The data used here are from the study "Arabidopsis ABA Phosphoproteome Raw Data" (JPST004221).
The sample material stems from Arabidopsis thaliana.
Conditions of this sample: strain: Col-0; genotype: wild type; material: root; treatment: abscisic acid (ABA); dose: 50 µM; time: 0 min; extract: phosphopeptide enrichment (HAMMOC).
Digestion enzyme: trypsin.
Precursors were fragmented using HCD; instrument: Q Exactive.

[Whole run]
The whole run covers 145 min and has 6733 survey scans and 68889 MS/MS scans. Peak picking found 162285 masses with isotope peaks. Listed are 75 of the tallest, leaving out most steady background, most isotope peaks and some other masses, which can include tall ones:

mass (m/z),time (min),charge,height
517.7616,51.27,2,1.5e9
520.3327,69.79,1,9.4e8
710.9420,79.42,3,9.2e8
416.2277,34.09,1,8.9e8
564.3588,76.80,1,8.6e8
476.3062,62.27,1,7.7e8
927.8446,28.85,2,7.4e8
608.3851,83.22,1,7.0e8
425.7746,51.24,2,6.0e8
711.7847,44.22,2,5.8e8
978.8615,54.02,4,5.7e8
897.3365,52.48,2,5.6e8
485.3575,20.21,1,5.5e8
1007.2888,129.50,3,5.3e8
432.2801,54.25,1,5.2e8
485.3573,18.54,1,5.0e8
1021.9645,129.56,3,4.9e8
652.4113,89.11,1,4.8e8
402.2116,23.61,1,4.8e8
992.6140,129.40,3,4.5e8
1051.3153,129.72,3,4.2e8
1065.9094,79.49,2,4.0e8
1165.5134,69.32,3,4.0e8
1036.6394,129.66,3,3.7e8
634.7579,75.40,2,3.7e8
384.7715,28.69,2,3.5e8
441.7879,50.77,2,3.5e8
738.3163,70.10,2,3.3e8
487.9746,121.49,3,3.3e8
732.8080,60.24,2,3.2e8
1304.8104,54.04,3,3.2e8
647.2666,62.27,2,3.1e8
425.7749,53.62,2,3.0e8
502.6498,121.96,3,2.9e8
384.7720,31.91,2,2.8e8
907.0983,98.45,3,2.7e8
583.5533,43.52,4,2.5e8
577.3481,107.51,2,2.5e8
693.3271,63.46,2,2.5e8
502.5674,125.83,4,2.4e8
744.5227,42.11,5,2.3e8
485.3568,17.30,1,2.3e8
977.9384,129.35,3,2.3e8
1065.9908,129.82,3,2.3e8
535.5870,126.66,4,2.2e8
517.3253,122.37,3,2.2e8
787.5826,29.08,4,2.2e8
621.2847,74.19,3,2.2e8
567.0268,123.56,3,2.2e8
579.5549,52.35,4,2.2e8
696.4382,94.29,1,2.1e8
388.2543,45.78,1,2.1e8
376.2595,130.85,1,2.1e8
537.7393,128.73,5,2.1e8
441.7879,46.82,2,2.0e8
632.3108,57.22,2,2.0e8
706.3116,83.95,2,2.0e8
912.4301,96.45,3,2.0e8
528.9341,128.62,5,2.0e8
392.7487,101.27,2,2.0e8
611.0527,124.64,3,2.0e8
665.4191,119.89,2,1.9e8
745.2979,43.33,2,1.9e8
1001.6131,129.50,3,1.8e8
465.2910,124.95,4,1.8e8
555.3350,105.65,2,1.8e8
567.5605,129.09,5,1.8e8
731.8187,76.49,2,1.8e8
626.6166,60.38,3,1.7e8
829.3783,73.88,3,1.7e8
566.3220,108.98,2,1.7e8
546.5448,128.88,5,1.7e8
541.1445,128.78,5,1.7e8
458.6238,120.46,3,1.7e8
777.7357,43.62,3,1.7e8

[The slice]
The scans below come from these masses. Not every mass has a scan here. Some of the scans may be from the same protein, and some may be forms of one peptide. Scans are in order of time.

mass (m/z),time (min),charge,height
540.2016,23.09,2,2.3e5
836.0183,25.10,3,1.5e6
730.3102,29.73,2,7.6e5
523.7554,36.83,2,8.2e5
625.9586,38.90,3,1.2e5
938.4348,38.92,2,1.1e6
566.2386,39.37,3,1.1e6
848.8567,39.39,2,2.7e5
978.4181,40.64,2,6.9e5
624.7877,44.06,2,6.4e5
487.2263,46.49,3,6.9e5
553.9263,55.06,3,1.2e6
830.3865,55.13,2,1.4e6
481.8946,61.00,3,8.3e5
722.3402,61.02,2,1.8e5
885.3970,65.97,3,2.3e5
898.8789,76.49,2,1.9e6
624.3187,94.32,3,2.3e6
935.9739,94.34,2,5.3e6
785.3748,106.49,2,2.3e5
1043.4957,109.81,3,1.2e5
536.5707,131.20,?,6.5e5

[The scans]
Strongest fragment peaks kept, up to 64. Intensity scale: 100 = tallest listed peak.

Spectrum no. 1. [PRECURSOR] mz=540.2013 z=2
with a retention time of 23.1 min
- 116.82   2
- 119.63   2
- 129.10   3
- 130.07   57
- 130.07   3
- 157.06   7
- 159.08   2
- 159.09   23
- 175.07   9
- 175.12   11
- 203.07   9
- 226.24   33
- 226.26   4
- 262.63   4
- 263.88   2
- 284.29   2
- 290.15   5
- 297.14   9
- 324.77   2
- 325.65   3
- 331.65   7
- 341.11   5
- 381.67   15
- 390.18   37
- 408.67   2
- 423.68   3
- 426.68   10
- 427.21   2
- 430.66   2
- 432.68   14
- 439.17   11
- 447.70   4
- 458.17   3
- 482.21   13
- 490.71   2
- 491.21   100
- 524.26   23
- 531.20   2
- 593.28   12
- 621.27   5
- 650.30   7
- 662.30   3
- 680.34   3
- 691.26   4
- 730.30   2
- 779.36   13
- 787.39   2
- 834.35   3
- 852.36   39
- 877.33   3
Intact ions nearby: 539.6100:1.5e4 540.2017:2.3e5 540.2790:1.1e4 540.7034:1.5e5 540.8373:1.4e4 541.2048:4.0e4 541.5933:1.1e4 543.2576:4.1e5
Proposed peptide: SDWS[Phospho]PHDR 0.99
Source protein: Histone-lysine N-methyltransferase ATXR3 (ATXR3, O23372)
What each peak is: imm(W) (159.09), a2 (175.07), y1 (175.12), b2 (203.07), y4^2 (262.63), y2 (290.15), y5-H3PO4^2 (297.14), y6-H3PO4^2 (390.18), y3 (427.21), y6-NH3^2 (430.66), y6^2 (439.17), y7-H3PO4^2 (447.70), b4-H3PO4 (458.17), parent-H3PO4^2 (491.21), y4 (524.26), parent-H2O^2 (531.20), y5-H3PO4 (593.28), y5 (691.26), y6-H3PO4 (779.36), y6 (877.33)

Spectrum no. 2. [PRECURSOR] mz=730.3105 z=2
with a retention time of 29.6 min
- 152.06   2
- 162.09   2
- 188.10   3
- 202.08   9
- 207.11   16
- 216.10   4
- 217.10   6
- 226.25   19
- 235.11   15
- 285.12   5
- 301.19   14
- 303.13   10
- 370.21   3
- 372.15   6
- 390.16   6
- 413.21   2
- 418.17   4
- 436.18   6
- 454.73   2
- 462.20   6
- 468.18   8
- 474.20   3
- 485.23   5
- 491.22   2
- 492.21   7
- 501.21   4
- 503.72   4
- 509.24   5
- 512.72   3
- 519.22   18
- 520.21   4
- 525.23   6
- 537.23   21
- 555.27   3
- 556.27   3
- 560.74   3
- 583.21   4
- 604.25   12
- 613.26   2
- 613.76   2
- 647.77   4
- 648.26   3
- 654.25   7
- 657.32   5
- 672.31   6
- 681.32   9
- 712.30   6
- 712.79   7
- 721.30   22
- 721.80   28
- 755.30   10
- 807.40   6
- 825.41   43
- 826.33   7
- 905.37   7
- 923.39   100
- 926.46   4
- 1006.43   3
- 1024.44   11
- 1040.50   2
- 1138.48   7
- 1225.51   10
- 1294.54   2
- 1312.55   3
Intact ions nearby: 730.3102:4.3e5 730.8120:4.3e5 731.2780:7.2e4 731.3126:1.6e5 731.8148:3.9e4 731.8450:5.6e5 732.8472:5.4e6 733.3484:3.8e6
Proposed peptide: FSSNTPATADS[Phospho]PGK 0.99
Source protein: Conserved oligomeric Golgi complex subunit 1 (COG1, Q9FFF3)
What each peak is: internal NT-CO (188.10), internal SN (202.08), a2 (207.11), internal NT (216.10), b2-H2O (217.10), b2 (235.11), internal SNT-H2O (285.12), y3 (301.19), internal SNT (303.13), y4-H3PO4 (370.21), internal SSNT (390.16), y9-H3PO4^2 (413.21), b4-H2O (418.17), b4 (436.18), y9^2 (462.20), y4 (468.18), y5-H3PO4 (485.23), y10-H2O^2 (503.72), a5 (509.24), y10^2 (512.72), b5-H2O (519.22), b5 (537.23), y6-H3PO4 (556.27), y11-H2O^2 (560.74), y5 (583.21), y12-H2O^2 (604.25), y12^2 (613.26), y12^2 iso1 (613.76), y13-H2O^2 (647.77), y13-NH3^2 (648.26), y6 (654.25), y7-H3PO4 (657.32), parent-H3PO4^2 (681.32), parent-H2O^2 (721.30), parent-NH3^2 (721.80), y7 (755.30), y9-H3PO4 (825.41), y8 (826.33), y9-H2O (905.37), y9 (923.39), y10-H3PO4 (926.46), y10-H2O (1006.43), y10 (1024.44), y11-H3PO4 (1040.50), y11 (1138.48), y12 (1225.51), y13-H2O (1294.54), y13 (1312.55)

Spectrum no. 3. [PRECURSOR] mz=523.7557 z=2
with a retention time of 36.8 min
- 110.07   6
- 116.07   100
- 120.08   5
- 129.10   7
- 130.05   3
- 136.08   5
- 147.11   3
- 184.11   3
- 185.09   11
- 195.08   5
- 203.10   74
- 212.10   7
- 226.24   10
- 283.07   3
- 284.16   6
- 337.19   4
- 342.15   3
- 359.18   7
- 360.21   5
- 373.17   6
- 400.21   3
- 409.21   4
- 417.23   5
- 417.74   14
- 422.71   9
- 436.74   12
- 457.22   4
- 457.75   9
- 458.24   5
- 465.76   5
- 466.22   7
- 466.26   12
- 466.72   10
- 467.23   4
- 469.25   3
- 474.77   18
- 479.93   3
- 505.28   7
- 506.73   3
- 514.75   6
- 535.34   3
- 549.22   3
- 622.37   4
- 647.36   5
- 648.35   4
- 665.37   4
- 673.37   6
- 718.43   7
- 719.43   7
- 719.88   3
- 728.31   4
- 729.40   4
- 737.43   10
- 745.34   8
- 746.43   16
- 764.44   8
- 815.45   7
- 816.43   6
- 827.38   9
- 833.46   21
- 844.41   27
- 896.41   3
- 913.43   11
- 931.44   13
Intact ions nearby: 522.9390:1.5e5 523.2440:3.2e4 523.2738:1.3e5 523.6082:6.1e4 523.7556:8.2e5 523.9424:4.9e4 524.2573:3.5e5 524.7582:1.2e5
Proposed peptide: NPT[Phospho]RPVVSP 0.99
Source protein: Protein S-acyltransferase 24 (PAT24, Q52T38)
What each peak is: y1 (116.07), a2 (184.11), y2-H2O (185.09), b2-NH3 (195.08), y2 (203.10), b2 (212.10), y3-H2O (284.16), b6^2 (373.17), y7-H2O^2 (409.21), b8-H3PO4^2 (417.23), y8-H3PO4^2 (417.74), b7^2 (422.71), b8-H2O^2 (457.22), b8^2 (466.22), parent-H3PO4^2 (474.77), parent-H2O^2 (514.75), b4 (549.22), b6-H3PO4 (647.36), b6-NH3 (728.31), y7-H3PO4 (737.43), b6 (745.34), b7-H3PO4 (746.43), b7-NH3 (827.38), b8-H3PO4 (833.46), b7 (844.41), b8-H2O (913.43), b8 (931.44)

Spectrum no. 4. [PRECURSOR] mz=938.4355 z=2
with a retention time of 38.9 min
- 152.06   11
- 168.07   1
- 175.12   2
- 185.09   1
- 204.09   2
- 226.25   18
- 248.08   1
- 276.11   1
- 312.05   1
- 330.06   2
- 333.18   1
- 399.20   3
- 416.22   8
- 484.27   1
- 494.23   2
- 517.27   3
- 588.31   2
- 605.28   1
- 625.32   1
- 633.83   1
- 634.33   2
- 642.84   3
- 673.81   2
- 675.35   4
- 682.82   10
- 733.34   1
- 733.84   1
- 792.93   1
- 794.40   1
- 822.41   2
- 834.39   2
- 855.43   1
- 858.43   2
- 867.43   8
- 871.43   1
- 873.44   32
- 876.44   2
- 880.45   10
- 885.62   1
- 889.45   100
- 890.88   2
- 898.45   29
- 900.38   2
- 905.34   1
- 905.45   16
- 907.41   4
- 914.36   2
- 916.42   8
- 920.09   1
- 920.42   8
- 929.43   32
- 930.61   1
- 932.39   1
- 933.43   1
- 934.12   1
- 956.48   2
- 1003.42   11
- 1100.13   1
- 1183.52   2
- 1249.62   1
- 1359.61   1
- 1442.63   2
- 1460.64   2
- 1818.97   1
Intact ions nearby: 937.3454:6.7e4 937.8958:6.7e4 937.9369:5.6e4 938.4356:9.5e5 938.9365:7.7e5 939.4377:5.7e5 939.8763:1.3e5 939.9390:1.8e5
Proposed peptide: [Gln->pyro-Glu]-QPTTTPGRT[Phospho]PTSATPSGR 0.99
Source protein: Transcription factor GTE4 (GTE4, Q9LNC4)
What each peak is: y1 (175.12), internal PS (185.09), y4-NH3 (399.20), y4 (416.22), b5-H2O (494.23), y5 (517.27), y6 (588.31), y13-H3PO4^2 (633.83), y13-H3PO4^2 iso1 (634.33), y13-H2O^2 (673.81), y7 (675.35), y13^2 (682.82), y14^2 (733.34), y14^2 iso1 (733.84), b8 (822.41), y16^2 (834.39), y9-H2O (855.43), y9 (873.44), parent-H3PO4^2 (889.45), b9-H3PO4 (905.45), parent-H2O^2 (929.43), y10-H3PO4 (956.48), b9 (1003.42), b11-H2O (1183.52), b14-H2O (1442.63), b14 (1460.64)

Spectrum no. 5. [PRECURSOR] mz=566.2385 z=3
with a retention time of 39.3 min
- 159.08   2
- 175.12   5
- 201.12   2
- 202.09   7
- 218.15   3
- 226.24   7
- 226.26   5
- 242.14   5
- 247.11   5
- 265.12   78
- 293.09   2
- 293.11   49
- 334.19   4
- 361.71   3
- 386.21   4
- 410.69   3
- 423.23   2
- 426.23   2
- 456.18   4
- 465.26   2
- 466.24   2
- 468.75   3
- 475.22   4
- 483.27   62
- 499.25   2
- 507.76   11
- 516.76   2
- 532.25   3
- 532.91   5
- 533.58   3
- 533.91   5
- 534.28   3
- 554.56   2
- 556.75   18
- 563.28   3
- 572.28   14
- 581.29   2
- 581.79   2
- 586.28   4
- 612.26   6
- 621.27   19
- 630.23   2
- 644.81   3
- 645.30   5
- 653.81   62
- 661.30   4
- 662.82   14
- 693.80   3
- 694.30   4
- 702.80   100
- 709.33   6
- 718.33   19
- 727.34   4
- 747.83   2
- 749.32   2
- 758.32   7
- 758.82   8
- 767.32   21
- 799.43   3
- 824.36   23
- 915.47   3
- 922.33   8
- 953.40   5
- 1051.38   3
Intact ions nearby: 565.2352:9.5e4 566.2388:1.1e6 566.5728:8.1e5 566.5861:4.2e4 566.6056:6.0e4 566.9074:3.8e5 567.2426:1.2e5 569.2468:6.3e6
Proposed peptide: YEYEYERT[Phospho]PPGGR 0.99
Source protein: Histone-lysine N-methyltransferase ATXR3 (ATXR3, O23372)
What each peak is: y1 (175.12), y5^2 (242.14), a2 (265.12), b2 (293.11), y7-H3PO4^2 (361.71), y4 (386.21), y7^2 (410.69), y8-H3PO4^2 (426.23), b3 (456.18), y5-NH3 (466.24), y8^2 (475.22), y5 (483.27), y9-H3PO4^2 (507.76), parent-H3PO4^3 (533.58), y9^2 (556.75), y10-H3PO4^2 (572.28), y10-H2O^2 (612.26), y10^2 (621.27), internal YERT[Phospho] (630.23), y11-H3PO4^2 (653.81), y11-H2O^2 (693.80), y11-H2O^2 iso1 (694.30), y11^2 (702.80), y12-H3PO4^2 (718.33), y12-H2O^2 (758.32), y12-NH3^2 (758.82), y12^2 (767.32)

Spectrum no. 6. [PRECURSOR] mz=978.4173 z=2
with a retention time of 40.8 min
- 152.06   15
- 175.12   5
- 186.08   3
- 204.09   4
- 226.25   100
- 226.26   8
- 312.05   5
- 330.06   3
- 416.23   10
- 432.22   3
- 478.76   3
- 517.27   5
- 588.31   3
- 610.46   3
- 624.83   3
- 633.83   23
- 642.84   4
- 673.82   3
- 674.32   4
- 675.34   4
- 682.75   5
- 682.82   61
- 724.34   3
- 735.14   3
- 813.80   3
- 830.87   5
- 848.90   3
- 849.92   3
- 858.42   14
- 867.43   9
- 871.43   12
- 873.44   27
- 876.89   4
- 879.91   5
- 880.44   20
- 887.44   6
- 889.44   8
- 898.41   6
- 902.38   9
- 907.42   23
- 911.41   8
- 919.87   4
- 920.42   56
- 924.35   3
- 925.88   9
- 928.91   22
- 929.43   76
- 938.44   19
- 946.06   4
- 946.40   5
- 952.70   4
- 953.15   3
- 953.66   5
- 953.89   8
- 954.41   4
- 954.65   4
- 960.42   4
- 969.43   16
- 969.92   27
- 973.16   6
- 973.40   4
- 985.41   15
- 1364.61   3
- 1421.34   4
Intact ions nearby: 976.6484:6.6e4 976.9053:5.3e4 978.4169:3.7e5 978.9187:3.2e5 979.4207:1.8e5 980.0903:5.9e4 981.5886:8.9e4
Against scan 4, this peptide measures about 79.96 Da heavier. Shared peaks include that scan's y1, y4, y5, y6, y7, y9 and y13^2. Moved by the same mass: scan 4's b8 to 902.38.
Proposed peptide: [Gln->pyro-Glu]-QPTTT[Phospho]PGRT[Phospho]PTSATPSGR 0.95
Source protein: Transcription factor GTE4 (GTE4, Q9LNC4)
What each peak is: y1 (175.12), y4 (416.23), y5 (517.27), y6 (588.31), y13-H3PO4^2 (633.83), y13-H2O^2 (673.82), y13-H2O^2 iso1 (674.32), y7 (675.34), y13^2 (682.82), y14-H3PO4^2 (724.34), y9 (873.44), b8 (902.38), parent-H3PO4^2 (929.43), b9-H3PO4 (985.41)

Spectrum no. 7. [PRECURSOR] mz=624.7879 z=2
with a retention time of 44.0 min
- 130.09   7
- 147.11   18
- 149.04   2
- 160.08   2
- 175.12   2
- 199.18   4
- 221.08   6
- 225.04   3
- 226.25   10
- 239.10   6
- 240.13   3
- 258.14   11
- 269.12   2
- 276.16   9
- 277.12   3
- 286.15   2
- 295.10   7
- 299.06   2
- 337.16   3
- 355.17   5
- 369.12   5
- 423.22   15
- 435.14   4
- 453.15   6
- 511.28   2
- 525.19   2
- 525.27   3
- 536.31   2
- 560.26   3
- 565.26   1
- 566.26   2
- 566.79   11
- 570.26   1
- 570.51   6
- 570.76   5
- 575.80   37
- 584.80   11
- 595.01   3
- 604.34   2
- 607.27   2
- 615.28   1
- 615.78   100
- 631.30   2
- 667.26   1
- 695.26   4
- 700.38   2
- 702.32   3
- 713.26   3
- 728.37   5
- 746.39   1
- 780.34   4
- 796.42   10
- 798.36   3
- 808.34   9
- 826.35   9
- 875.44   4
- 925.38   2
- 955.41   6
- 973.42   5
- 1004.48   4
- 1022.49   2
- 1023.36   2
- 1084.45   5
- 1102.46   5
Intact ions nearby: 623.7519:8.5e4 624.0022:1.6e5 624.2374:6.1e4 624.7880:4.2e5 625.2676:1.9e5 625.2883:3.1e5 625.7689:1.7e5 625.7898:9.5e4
Proposed peptide: ERS[Phospho]PYIFEK 0.99
Source protein: Histone-lysine N-methyltransferase ATXR3 (ATXR3, O23372)
What each peak is: y1-NH3 (130.09), y1 (147.11), y2-H2O (258.14), b2-NH3 (269.12), y2 (276.16), internal FE (277.12), b2 (286.15), b3-H3PO4 (355.17), y3 (423.22), b3-H2O (435.14), b3 (453.15), y8-H3PO4^2 (511.28), y8^2 (560.26), parent-H3PO4^2 (575.80), b5-H3PO4 (615.28), parent-H2O^2 (615.78), b5-H2O (695.26), b5 (713.26), b6-H3PO4 (728.37), y6 (796.42), a6 (798.36), b6-H2O (808.34), b6 (826.35), b7-H3PO4 (875.44), b7-H2O (955.41), b7 (973.42), b8-H3PO4 (1004.48), b8-H2O (1084.45), b8 (1102.46)

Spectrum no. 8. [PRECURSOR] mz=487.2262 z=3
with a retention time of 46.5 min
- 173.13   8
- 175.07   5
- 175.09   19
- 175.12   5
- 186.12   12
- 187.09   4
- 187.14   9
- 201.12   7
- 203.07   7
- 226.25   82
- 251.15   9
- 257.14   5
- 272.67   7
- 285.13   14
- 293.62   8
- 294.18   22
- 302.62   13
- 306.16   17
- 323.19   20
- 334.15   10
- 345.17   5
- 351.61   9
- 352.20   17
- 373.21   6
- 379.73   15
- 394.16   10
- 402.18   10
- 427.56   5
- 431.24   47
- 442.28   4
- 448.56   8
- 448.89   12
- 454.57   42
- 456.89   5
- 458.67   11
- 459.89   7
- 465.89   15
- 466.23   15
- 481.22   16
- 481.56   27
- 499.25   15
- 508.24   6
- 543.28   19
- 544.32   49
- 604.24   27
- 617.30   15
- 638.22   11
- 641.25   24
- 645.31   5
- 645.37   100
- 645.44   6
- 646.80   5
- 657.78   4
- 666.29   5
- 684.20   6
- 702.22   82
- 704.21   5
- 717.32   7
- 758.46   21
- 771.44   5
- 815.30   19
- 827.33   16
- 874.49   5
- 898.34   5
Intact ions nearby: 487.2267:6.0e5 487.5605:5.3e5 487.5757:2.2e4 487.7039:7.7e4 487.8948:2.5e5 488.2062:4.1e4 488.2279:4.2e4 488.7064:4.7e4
Proposed peptide: KGS[Phospho]M[Oxidation]SDITIHFK 0.75; KGSM[Oxidation]S[Phospho]DITIHFK 0.25
Localization is not certain.
Source protein: Uncharacterized protein (AN1_LOCUS11338, A0A654F2Z1)
What each peak is, taking the likeliest candidate: internal SD-CO (175.07), b2 (186.12), internal SD (203.07), internal IH (251.15), internal HF-CO (257.14), y4^2 (272.67), internal HF (285.13), y2 (294.18), b6-H3PO4^2 (302.62), y5^2 (323.19), b6^2 (351.61), internal TIH (352.20), y6^2 (379.73), b4-H3PO4 (402.18), y3 (431.24), parent-H3PO4^3 (454.57), b8^2 (458.67), parent-CH4SO^3 (465.89), b9-H3PO4^2 (466.23), parent-H2O^3 (481.22), parent-NH3^3 (481.56), y4 (544.32), b6-H3PO4 (604.24), y11-H3PO4^2 (617.30), b6-CH4SO (638.22), y5 (645.37), y11-NH3^2 (657.78), y11^2 (666.29), b6-H2O (684.20), b6 (702.22), b7-H3PO4 (717.32), y6 (758.46), b7 (815.30), b8-H2O (898.34)

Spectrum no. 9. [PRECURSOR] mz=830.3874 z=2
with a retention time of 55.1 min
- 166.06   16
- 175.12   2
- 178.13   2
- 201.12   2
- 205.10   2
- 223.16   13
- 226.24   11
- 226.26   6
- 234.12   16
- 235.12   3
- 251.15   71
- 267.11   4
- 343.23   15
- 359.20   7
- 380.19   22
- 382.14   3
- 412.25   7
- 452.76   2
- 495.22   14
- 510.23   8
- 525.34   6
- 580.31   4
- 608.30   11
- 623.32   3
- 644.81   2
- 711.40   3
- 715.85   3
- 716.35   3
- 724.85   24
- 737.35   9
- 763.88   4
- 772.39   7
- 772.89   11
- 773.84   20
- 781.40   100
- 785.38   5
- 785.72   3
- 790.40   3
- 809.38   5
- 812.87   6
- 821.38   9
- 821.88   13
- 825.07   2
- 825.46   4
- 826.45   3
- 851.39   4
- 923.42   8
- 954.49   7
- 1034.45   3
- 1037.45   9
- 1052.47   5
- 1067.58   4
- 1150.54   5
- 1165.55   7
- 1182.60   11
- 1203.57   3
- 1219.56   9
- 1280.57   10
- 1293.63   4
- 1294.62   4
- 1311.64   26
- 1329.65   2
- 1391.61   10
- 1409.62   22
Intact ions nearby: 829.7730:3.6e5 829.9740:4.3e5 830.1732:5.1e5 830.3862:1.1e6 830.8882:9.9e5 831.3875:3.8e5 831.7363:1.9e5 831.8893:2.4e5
Proposed peptide: LHEDLENGEIS[Phospho]PVK 0.99
Source protein: Histone-lysine N-methyltransferase ATXR3 (ATXR3, O23372)
What each peak is: a2 (223.16), b2 (251.15), internal HE (267.11), y3 (343.23), b3 (380.19), internal HED (382.14), y4-H3PO4 (412.25), b4 (495.22), y4 (510.23), y5-H3PO4 (525.34), a5 (580.31), b5 (608.30), y5 (623.32), y7-H3PO4 (711.40), y13-H3PO4^2 (724.85), b6 (737.35), y13^2 (773.84), parent-H3PO4^2 (781.40), y7 (809.38), parent-H2O^2 (821.38), parent-NH3^2 (821.88), b7 (851.39), y8 (923.42), y9-H3PO4 (954.49), y9-H2O (1034.45), b9 (1037.45), y9 (1052.47), y10-H3PO4 (1067.58), b10 (1150.54), y10 (1165.55), y11-H3PO4 (1182.60), b11-H3PO4 (1219.56), y11 (1280.57), y12-H3PO4 (1311.64), y12-H2O (1391.61), y12 (1409.62)

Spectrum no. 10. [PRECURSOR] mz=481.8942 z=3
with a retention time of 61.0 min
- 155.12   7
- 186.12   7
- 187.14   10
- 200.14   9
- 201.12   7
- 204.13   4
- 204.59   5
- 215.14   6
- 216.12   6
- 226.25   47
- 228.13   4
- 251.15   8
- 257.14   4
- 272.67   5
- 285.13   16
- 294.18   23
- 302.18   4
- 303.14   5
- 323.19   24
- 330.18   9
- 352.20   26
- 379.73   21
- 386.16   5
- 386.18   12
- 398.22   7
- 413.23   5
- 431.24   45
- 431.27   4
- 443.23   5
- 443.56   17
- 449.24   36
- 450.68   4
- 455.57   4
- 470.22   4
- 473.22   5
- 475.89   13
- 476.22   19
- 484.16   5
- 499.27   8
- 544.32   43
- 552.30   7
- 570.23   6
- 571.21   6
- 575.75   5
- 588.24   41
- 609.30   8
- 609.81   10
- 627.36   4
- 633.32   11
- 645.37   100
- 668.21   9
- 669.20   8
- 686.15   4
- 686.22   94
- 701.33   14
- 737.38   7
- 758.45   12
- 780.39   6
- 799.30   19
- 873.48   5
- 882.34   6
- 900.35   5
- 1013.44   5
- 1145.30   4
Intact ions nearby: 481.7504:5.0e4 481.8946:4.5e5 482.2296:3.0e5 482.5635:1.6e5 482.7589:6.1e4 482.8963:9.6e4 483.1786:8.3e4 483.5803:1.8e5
Proposed peptide: KGS[Phospho]MSDITIHFK 0.95; KGSMS[Phospho]DITIHFK 0.05
Localization is not certain.
Source protein: Uncharacterized protein (AN1_LOCUS11338, A0A654F2Z1)
What each peak is, taking the likeliest candidate: b2 (186.12), internal IT-CO (187.14), internal IT (215.14), y3^2 (216.12), internal IH (251.15), internal HF-CO (257.14), y4^2 (272.67), internal HF (285.13), y2 (294.18), y5^2 (323.19), internal TIH (352.20), y6^2 (379.73), b4-H3PO4 (386.18), internal IHF (398.22), y3-H2O (413.23), y3 (431.24), parent-H3PO4^3 (449.24), b8^2 (450.68), b5-H3PO4 (473.22), parent-H2O^3 (475.89), parent-NH3^3 (476.22), b4 (484.16), internal TIHF (499.27), y4 (544.32), b10^2 (575.75), b6-H3PO4 (588.24), y11-H3PO4^2 (609.30), y11-H3PO4^2 iso1 (609.81), y5-H2O (627.36), y5 (645.37), b6-H2O (668.21), b6-NH3 (669.20), b6 (686.22), b7-H3PO4 (701.33), y6 (758.45), b7 (799.30), y7 (873.48), b8-H2O (882.34), b8 (900.35), b9 (1013.44)

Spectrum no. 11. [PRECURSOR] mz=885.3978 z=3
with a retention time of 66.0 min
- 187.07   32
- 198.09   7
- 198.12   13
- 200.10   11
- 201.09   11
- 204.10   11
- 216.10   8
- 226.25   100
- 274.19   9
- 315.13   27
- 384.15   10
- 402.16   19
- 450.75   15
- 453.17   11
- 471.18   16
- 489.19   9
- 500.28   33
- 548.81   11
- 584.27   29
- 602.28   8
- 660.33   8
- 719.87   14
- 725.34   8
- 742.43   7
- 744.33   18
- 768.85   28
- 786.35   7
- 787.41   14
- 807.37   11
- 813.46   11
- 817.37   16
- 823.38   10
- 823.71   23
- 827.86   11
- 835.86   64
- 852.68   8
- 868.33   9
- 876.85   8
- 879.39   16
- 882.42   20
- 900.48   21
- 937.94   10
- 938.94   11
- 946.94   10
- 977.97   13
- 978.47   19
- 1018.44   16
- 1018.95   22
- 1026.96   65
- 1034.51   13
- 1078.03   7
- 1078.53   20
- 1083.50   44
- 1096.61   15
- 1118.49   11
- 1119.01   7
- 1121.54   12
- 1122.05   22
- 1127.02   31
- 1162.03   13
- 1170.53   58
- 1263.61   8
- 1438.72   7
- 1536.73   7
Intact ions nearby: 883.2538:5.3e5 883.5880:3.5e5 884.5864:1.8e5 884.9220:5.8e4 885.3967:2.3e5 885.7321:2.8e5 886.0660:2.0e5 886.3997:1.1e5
Proposed peptide: DAQSSIC[Carbamidomethyl]ENLSADS[Phospho]PVSANKPEVR 0.99
Source protein: Basic leucine zipper 9 (BZIP9, Q9FUD3)
What each peak is: b2 (187.07), internal QS-H2O (198.09), internal AQ (200.10), internal QS (216.10), y2 (274.19), b3 (315.13), b4-H2O (384.15), b4 (402.16), y8^2 (450.75), b5-H2O (471.18), b5 (489.19), y4 (500.28), y10^2 (548.81), b6-H2O (584.27), b6 (602.28), y14-H3PO4^2 (719.87), y13^2 (725.34), y6 (742.43), y14^2 (768.85), y7 (813.46), y22^3 (823.38), y22^3 iso1 (823.71), parent-H2O^3 (879.39), y16^2 (882.42), y8 (900.48), y17-H2O^2 (937.94), y17^2 (946.94), y18-H3PO4^2 (977.97), y18-H3PO4^2 iso1 (978.47), y18-NH3^2 (1018.44), y18-NH3^2 iso1 (1018.95), y18^2 (1026.96), y19-H3PO4^2 (1034.51), y20-H3PO4^2 (1078.03), y19^2 (1083.50), y10 (1096.61), b10 (1118.49), y21-H3PO4^2 (1121.54), y21-H3PO4^2 iso1 (1122.05), y20^2 (1127.02), y21^2 (1170.53), y11 (1263.61), y14-H3PO4 (1438.72)

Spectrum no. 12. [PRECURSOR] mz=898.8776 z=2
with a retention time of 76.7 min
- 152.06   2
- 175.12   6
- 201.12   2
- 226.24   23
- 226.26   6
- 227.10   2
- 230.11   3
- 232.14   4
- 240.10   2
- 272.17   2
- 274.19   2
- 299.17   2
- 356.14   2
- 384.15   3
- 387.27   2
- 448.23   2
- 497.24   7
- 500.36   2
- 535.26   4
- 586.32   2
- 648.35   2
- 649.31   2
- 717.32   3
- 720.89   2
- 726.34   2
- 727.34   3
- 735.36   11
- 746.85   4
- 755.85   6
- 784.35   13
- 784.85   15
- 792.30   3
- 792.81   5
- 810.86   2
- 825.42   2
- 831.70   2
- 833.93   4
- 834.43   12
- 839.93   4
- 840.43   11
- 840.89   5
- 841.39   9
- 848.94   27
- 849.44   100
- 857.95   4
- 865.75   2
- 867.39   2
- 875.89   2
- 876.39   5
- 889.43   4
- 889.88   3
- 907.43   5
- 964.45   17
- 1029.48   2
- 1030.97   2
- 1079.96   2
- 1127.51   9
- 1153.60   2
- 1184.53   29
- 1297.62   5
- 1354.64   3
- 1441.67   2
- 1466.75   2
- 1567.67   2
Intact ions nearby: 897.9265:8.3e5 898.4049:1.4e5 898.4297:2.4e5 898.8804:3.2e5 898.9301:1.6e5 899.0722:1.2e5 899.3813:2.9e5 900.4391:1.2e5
Proposed peptide: TSS[Phospho]SGIGYGGSDISSWR 0.70; TSSS[Phospho]GIGYGGSDISSWR 0.10; TS[Phospho]SSGIGYGGSDISSWR 0.10; T[Phospho]SSSGIGYGGSDISSWR 0.05
Localization is not certain.
Source protein: U-box domain-containing protein 51 (PUB51, Q9FKG5)
What each peak is, taking the likeliest candidate: y1 (175.12), y3 (448.23), y4 (535.26), y5 (648.35), y12^2 (649.31), y15-H3PO4^2 (755.85), parent-H2O^2 (889.88), y8 (907.43), y9 (964.45), y10 (1127.51), y11 (1184.53), y12 (1297.62), y13 (1354.64), y14 (1441.67)

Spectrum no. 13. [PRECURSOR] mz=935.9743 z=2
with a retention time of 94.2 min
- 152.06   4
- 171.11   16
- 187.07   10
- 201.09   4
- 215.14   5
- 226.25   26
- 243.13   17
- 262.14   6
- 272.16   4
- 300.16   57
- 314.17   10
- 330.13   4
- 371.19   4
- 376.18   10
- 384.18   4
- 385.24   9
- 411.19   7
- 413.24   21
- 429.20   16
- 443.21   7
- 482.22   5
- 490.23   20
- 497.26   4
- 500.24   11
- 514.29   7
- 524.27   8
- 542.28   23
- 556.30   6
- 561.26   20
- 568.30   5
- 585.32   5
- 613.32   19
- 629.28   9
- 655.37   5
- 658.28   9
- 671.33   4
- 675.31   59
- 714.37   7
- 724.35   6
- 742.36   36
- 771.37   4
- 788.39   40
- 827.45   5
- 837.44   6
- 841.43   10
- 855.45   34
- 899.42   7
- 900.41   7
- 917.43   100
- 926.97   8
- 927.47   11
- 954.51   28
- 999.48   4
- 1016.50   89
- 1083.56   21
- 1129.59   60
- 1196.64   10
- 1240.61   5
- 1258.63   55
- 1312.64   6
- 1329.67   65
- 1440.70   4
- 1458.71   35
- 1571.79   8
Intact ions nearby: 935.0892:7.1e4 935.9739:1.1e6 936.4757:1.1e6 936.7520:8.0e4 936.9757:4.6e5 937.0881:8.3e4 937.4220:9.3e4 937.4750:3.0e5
Proposed peptide: LGELEAELVEINANNDK 0.99
Source protein: V-type proton ATPase subunit a3 (VHA-a3, Q8W4S4)
What each peak is: b2 (171.11), internal GE (187.07), internal EA (201.09), internal EL-CO (215.14), internal EL (243.13), y2 (262.14), a3 (272.16), b3 (300.16), internal LEA (314.17), internal EAE (330.13), y3 (376.18), a4 (385.24), b4 (413.24), internal GELE (429.20), internal ELEA (443.21), y4 (490.23), y9-NH3^2 (500.24), a5 (514.29), b5-H2O (524.27), b5 (542.28), y5 (561.26), a6 (585.32), b6 (613.32), y6-NH3 (658.28), y6 (675.31), a7 (714.37), b7-H2O (724.35), b7 (742.36), y7-NH3 (771.37), y7 (788.39), a8 (827.45), b8-H2O (837.44), b8 (855.45), y8-H2O (899.42), y8-NH3 (900.41), y8 (917.43), parent-H2O^2 (926.97), parent-NH3^2 (927.47), b9 (954.51), y9-NH3 (999.48), y9 (1016.50), b10 (1083.56), y10 (1129.59), b11 (1196.64), y11-H2O (1240.61), y11 (1258.63), y12-NH3 (1312.64), y12 (1329.67), y13-H2O (1440.70), y13 (1458.71), y14 (1571.79)

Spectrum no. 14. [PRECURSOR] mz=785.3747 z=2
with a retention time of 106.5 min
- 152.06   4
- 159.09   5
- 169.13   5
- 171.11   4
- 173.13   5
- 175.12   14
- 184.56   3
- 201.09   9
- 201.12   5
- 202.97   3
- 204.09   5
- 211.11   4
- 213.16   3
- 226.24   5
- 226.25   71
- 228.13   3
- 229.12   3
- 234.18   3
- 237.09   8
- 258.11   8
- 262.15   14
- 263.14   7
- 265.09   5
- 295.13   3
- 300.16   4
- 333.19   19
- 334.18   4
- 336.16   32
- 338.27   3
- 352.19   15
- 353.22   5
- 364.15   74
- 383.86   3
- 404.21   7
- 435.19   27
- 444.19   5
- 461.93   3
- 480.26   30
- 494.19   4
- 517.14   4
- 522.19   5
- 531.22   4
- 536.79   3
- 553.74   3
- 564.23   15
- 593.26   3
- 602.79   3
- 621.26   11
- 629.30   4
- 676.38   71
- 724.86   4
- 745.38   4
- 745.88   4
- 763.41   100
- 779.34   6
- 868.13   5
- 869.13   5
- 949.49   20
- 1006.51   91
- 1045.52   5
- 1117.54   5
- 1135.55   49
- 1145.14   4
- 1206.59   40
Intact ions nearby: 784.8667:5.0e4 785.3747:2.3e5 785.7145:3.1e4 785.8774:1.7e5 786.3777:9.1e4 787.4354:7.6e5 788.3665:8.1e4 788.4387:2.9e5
Proposed peptide: C[Trioxidation]LVAEGWSPVFASR 0.85
Source protein: V-type proton ATPase subunit a3 (VHA-a3, Q8W4S4)
What each peak is: imm(W) (159.09), internal VA (171.11), y1 (175.12), internal AE (201.09), internal LV (213.16), a2 (237.09), internal AEG (258.11), y2 (262.15), b2 (265.09), internal VAE (300.16), y3 (333.19), a3 (336.16), b3 (364.15), b4 (435.19), internal AEGW (444.19), y4 (480.26), b5 (564.23), a6 (593.26), b6 (621.26), y6 (676.38), y7 (763.41), y8 (949.49), y9 (1006.51), y10-H2O (1117.54), y10 (1135.55), y11 (1206.59)

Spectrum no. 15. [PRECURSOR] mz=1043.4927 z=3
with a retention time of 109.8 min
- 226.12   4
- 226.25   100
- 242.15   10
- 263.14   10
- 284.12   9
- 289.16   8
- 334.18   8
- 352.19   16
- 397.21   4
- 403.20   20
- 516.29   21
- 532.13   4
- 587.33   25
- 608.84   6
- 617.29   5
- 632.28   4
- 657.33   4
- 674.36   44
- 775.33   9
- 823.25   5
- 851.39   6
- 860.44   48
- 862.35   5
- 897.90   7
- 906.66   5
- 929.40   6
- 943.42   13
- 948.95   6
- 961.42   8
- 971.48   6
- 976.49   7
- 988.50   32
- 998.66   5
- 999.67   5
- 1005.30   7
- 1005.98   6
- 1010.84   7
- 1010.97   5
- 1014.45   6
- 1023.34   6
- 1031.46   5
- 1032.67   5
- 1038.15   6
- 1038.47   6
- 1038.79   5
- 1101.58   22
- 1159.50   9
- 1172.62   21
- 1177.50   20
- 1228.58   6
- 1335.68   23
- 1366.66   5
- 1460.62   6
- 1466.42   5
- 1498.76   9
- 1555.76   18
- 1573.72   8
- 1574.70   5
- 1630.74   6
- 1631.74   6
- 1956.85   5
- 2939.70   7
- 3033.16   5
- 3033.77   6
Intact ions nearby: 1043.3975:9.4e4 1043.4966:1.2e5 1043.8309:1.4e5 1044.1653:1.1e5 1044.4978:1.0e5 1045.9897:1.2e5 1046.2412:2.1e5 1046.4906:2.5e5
Proposed peptide: LVEC[Carbamidomethyl]EGSSVSEPDALGYYALQWSALNNR 0.99
Source protein: Protein S-acyltransferase 24 (PAT24, Q52T38)
What each peak is: internal LQ (242.15), internal PDA (284.12), y2 (289.16), internal LGY (334.18), y3 (403.20), y4 (516.29), y5 (587.33), internal PDALGY (617.29), y6-NH3 (657.33), y6 (674.36), b7 (775.33), y7 (860.44), b8 (862.35), b9-H2O (943.42), b9 (961.42), y8-NH3 (971.48), y17^2 (976.49), y8 (988.50), y9 (1101.58), b11-H2O (1159.50), y10 (1172.62), b11 (1177.50), y11 (1335.68), b14 (1460.62), y12 (1498.76), y13 (1555.76), b15 (1573.72), b16 (1630.74), b16 iso1 (1631.74), b18 (1956.85)

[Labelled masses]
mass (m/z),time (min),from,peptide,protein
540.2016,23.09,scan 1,SDWS[Phospho]PHDR,ATXR3
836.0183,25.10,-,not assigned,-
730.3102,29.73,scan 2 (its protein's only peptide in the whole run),FSSNTPATADS[Phospho]PGK,COG1 (rests on one peptide)
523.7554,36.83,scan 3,NPT[Phospho]RPVVSP,PAT24
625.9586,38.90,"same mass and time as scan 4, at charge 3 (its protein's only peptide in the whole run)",[Gln->pyro-Glu]-QPTTTPGRT[Phospho]PTSATPSGR,GTE4 (rests on one peptide)
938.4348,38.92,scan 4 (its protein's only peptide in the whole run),[Gln->pyro-Glu]-QPTTTPGRT[Phospho]PTSATPSGR,GTE4 (rests on one peptide)
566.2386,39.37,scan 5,YEYEYERT[Phospho]PPGGR,ATXR3
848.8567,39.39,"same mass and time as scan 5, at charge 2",YEYEYERT[Phospho]PPGGR,ATXR3
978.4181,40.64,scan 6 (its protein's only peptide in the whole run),[Gln->pyro-Glu]-QPTTT[Phospho]PGRT[Phospho]PTSATPSGR,GTE4 (rests on one peptide)
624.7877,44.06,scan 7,ERS[Phospho]PYIFEK,ATXR3
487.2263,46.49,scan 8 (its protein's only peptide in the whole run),KGS[Phospho]M[Oxidation]SDITIHFK (site uncertain),Uncharacterized protein (A0A654F2Z1) (rests on one peptide)
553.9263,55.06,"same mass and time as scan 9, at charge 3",LHEDLENGEIS[Phospho]PVK,ATXR3
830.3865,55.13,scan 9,LHEDLENGEIS[Phospho]PVK,ATXR3
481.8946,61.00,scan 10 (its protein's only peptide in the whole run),KGS[Phospho]MSDITIHFK (site uncertain),Uncharacterized protein (A0A654F2Z1) (rests on one peptide)
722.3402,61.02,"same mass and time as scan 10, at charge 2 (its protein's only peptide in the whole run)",KGS[Phospho]MSDITIHFK (site uncertain),Uncharacterized protein (A0A654F2Z1) (rests on one peptide)
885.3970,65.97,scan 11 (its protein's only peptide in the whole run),DAQSSIC[Carbamidomethyl]ENLSADS[Phospho]PVSANKPEVR,BZIP9 (rests on one peptide)
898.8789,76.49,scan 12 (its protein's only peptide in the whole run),TSS[Phospho]SGIGYGGSDISSWR (site uncertain),PUB51 (rests on one peptide)
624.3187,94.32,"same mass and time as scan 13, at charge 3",LGELEAELVEINANNDK,VHA-a3
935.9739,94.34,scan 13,LGELEAELVEINANNDK,VHA-a3
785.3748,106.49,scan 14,C[Trioxidation]LVAEGWSPVFASR,VHA-a3
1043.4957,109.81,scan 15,LVEC[Carbamidomethyl]EGSSVSEPDALGYYALQWSALNNR,PAT24
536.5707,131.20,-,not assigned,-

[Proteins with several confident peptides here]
- Scans 1, 5, 7 and 9: 4 peptides of Histone-lysine N-methyltransferase ATXR3 (ATXR3, O23372). These scans cover residues 153-166, 271-283, 428-435 and 450-458 of its 2335 residues.
- Scans 3 and 15: 2 peptides of Protein S-acyltransferase 24 (PAT24, Q52T38). These scans cover residues 50-77 and 612-620 of its 620 residues.
- Scans 13 and 14: 2 peptides of V-type proton ATPase subunit a3 (VHA-a3, Q8W4S4). These scans cover residues 110-126 and 341-354 of its 821 residues.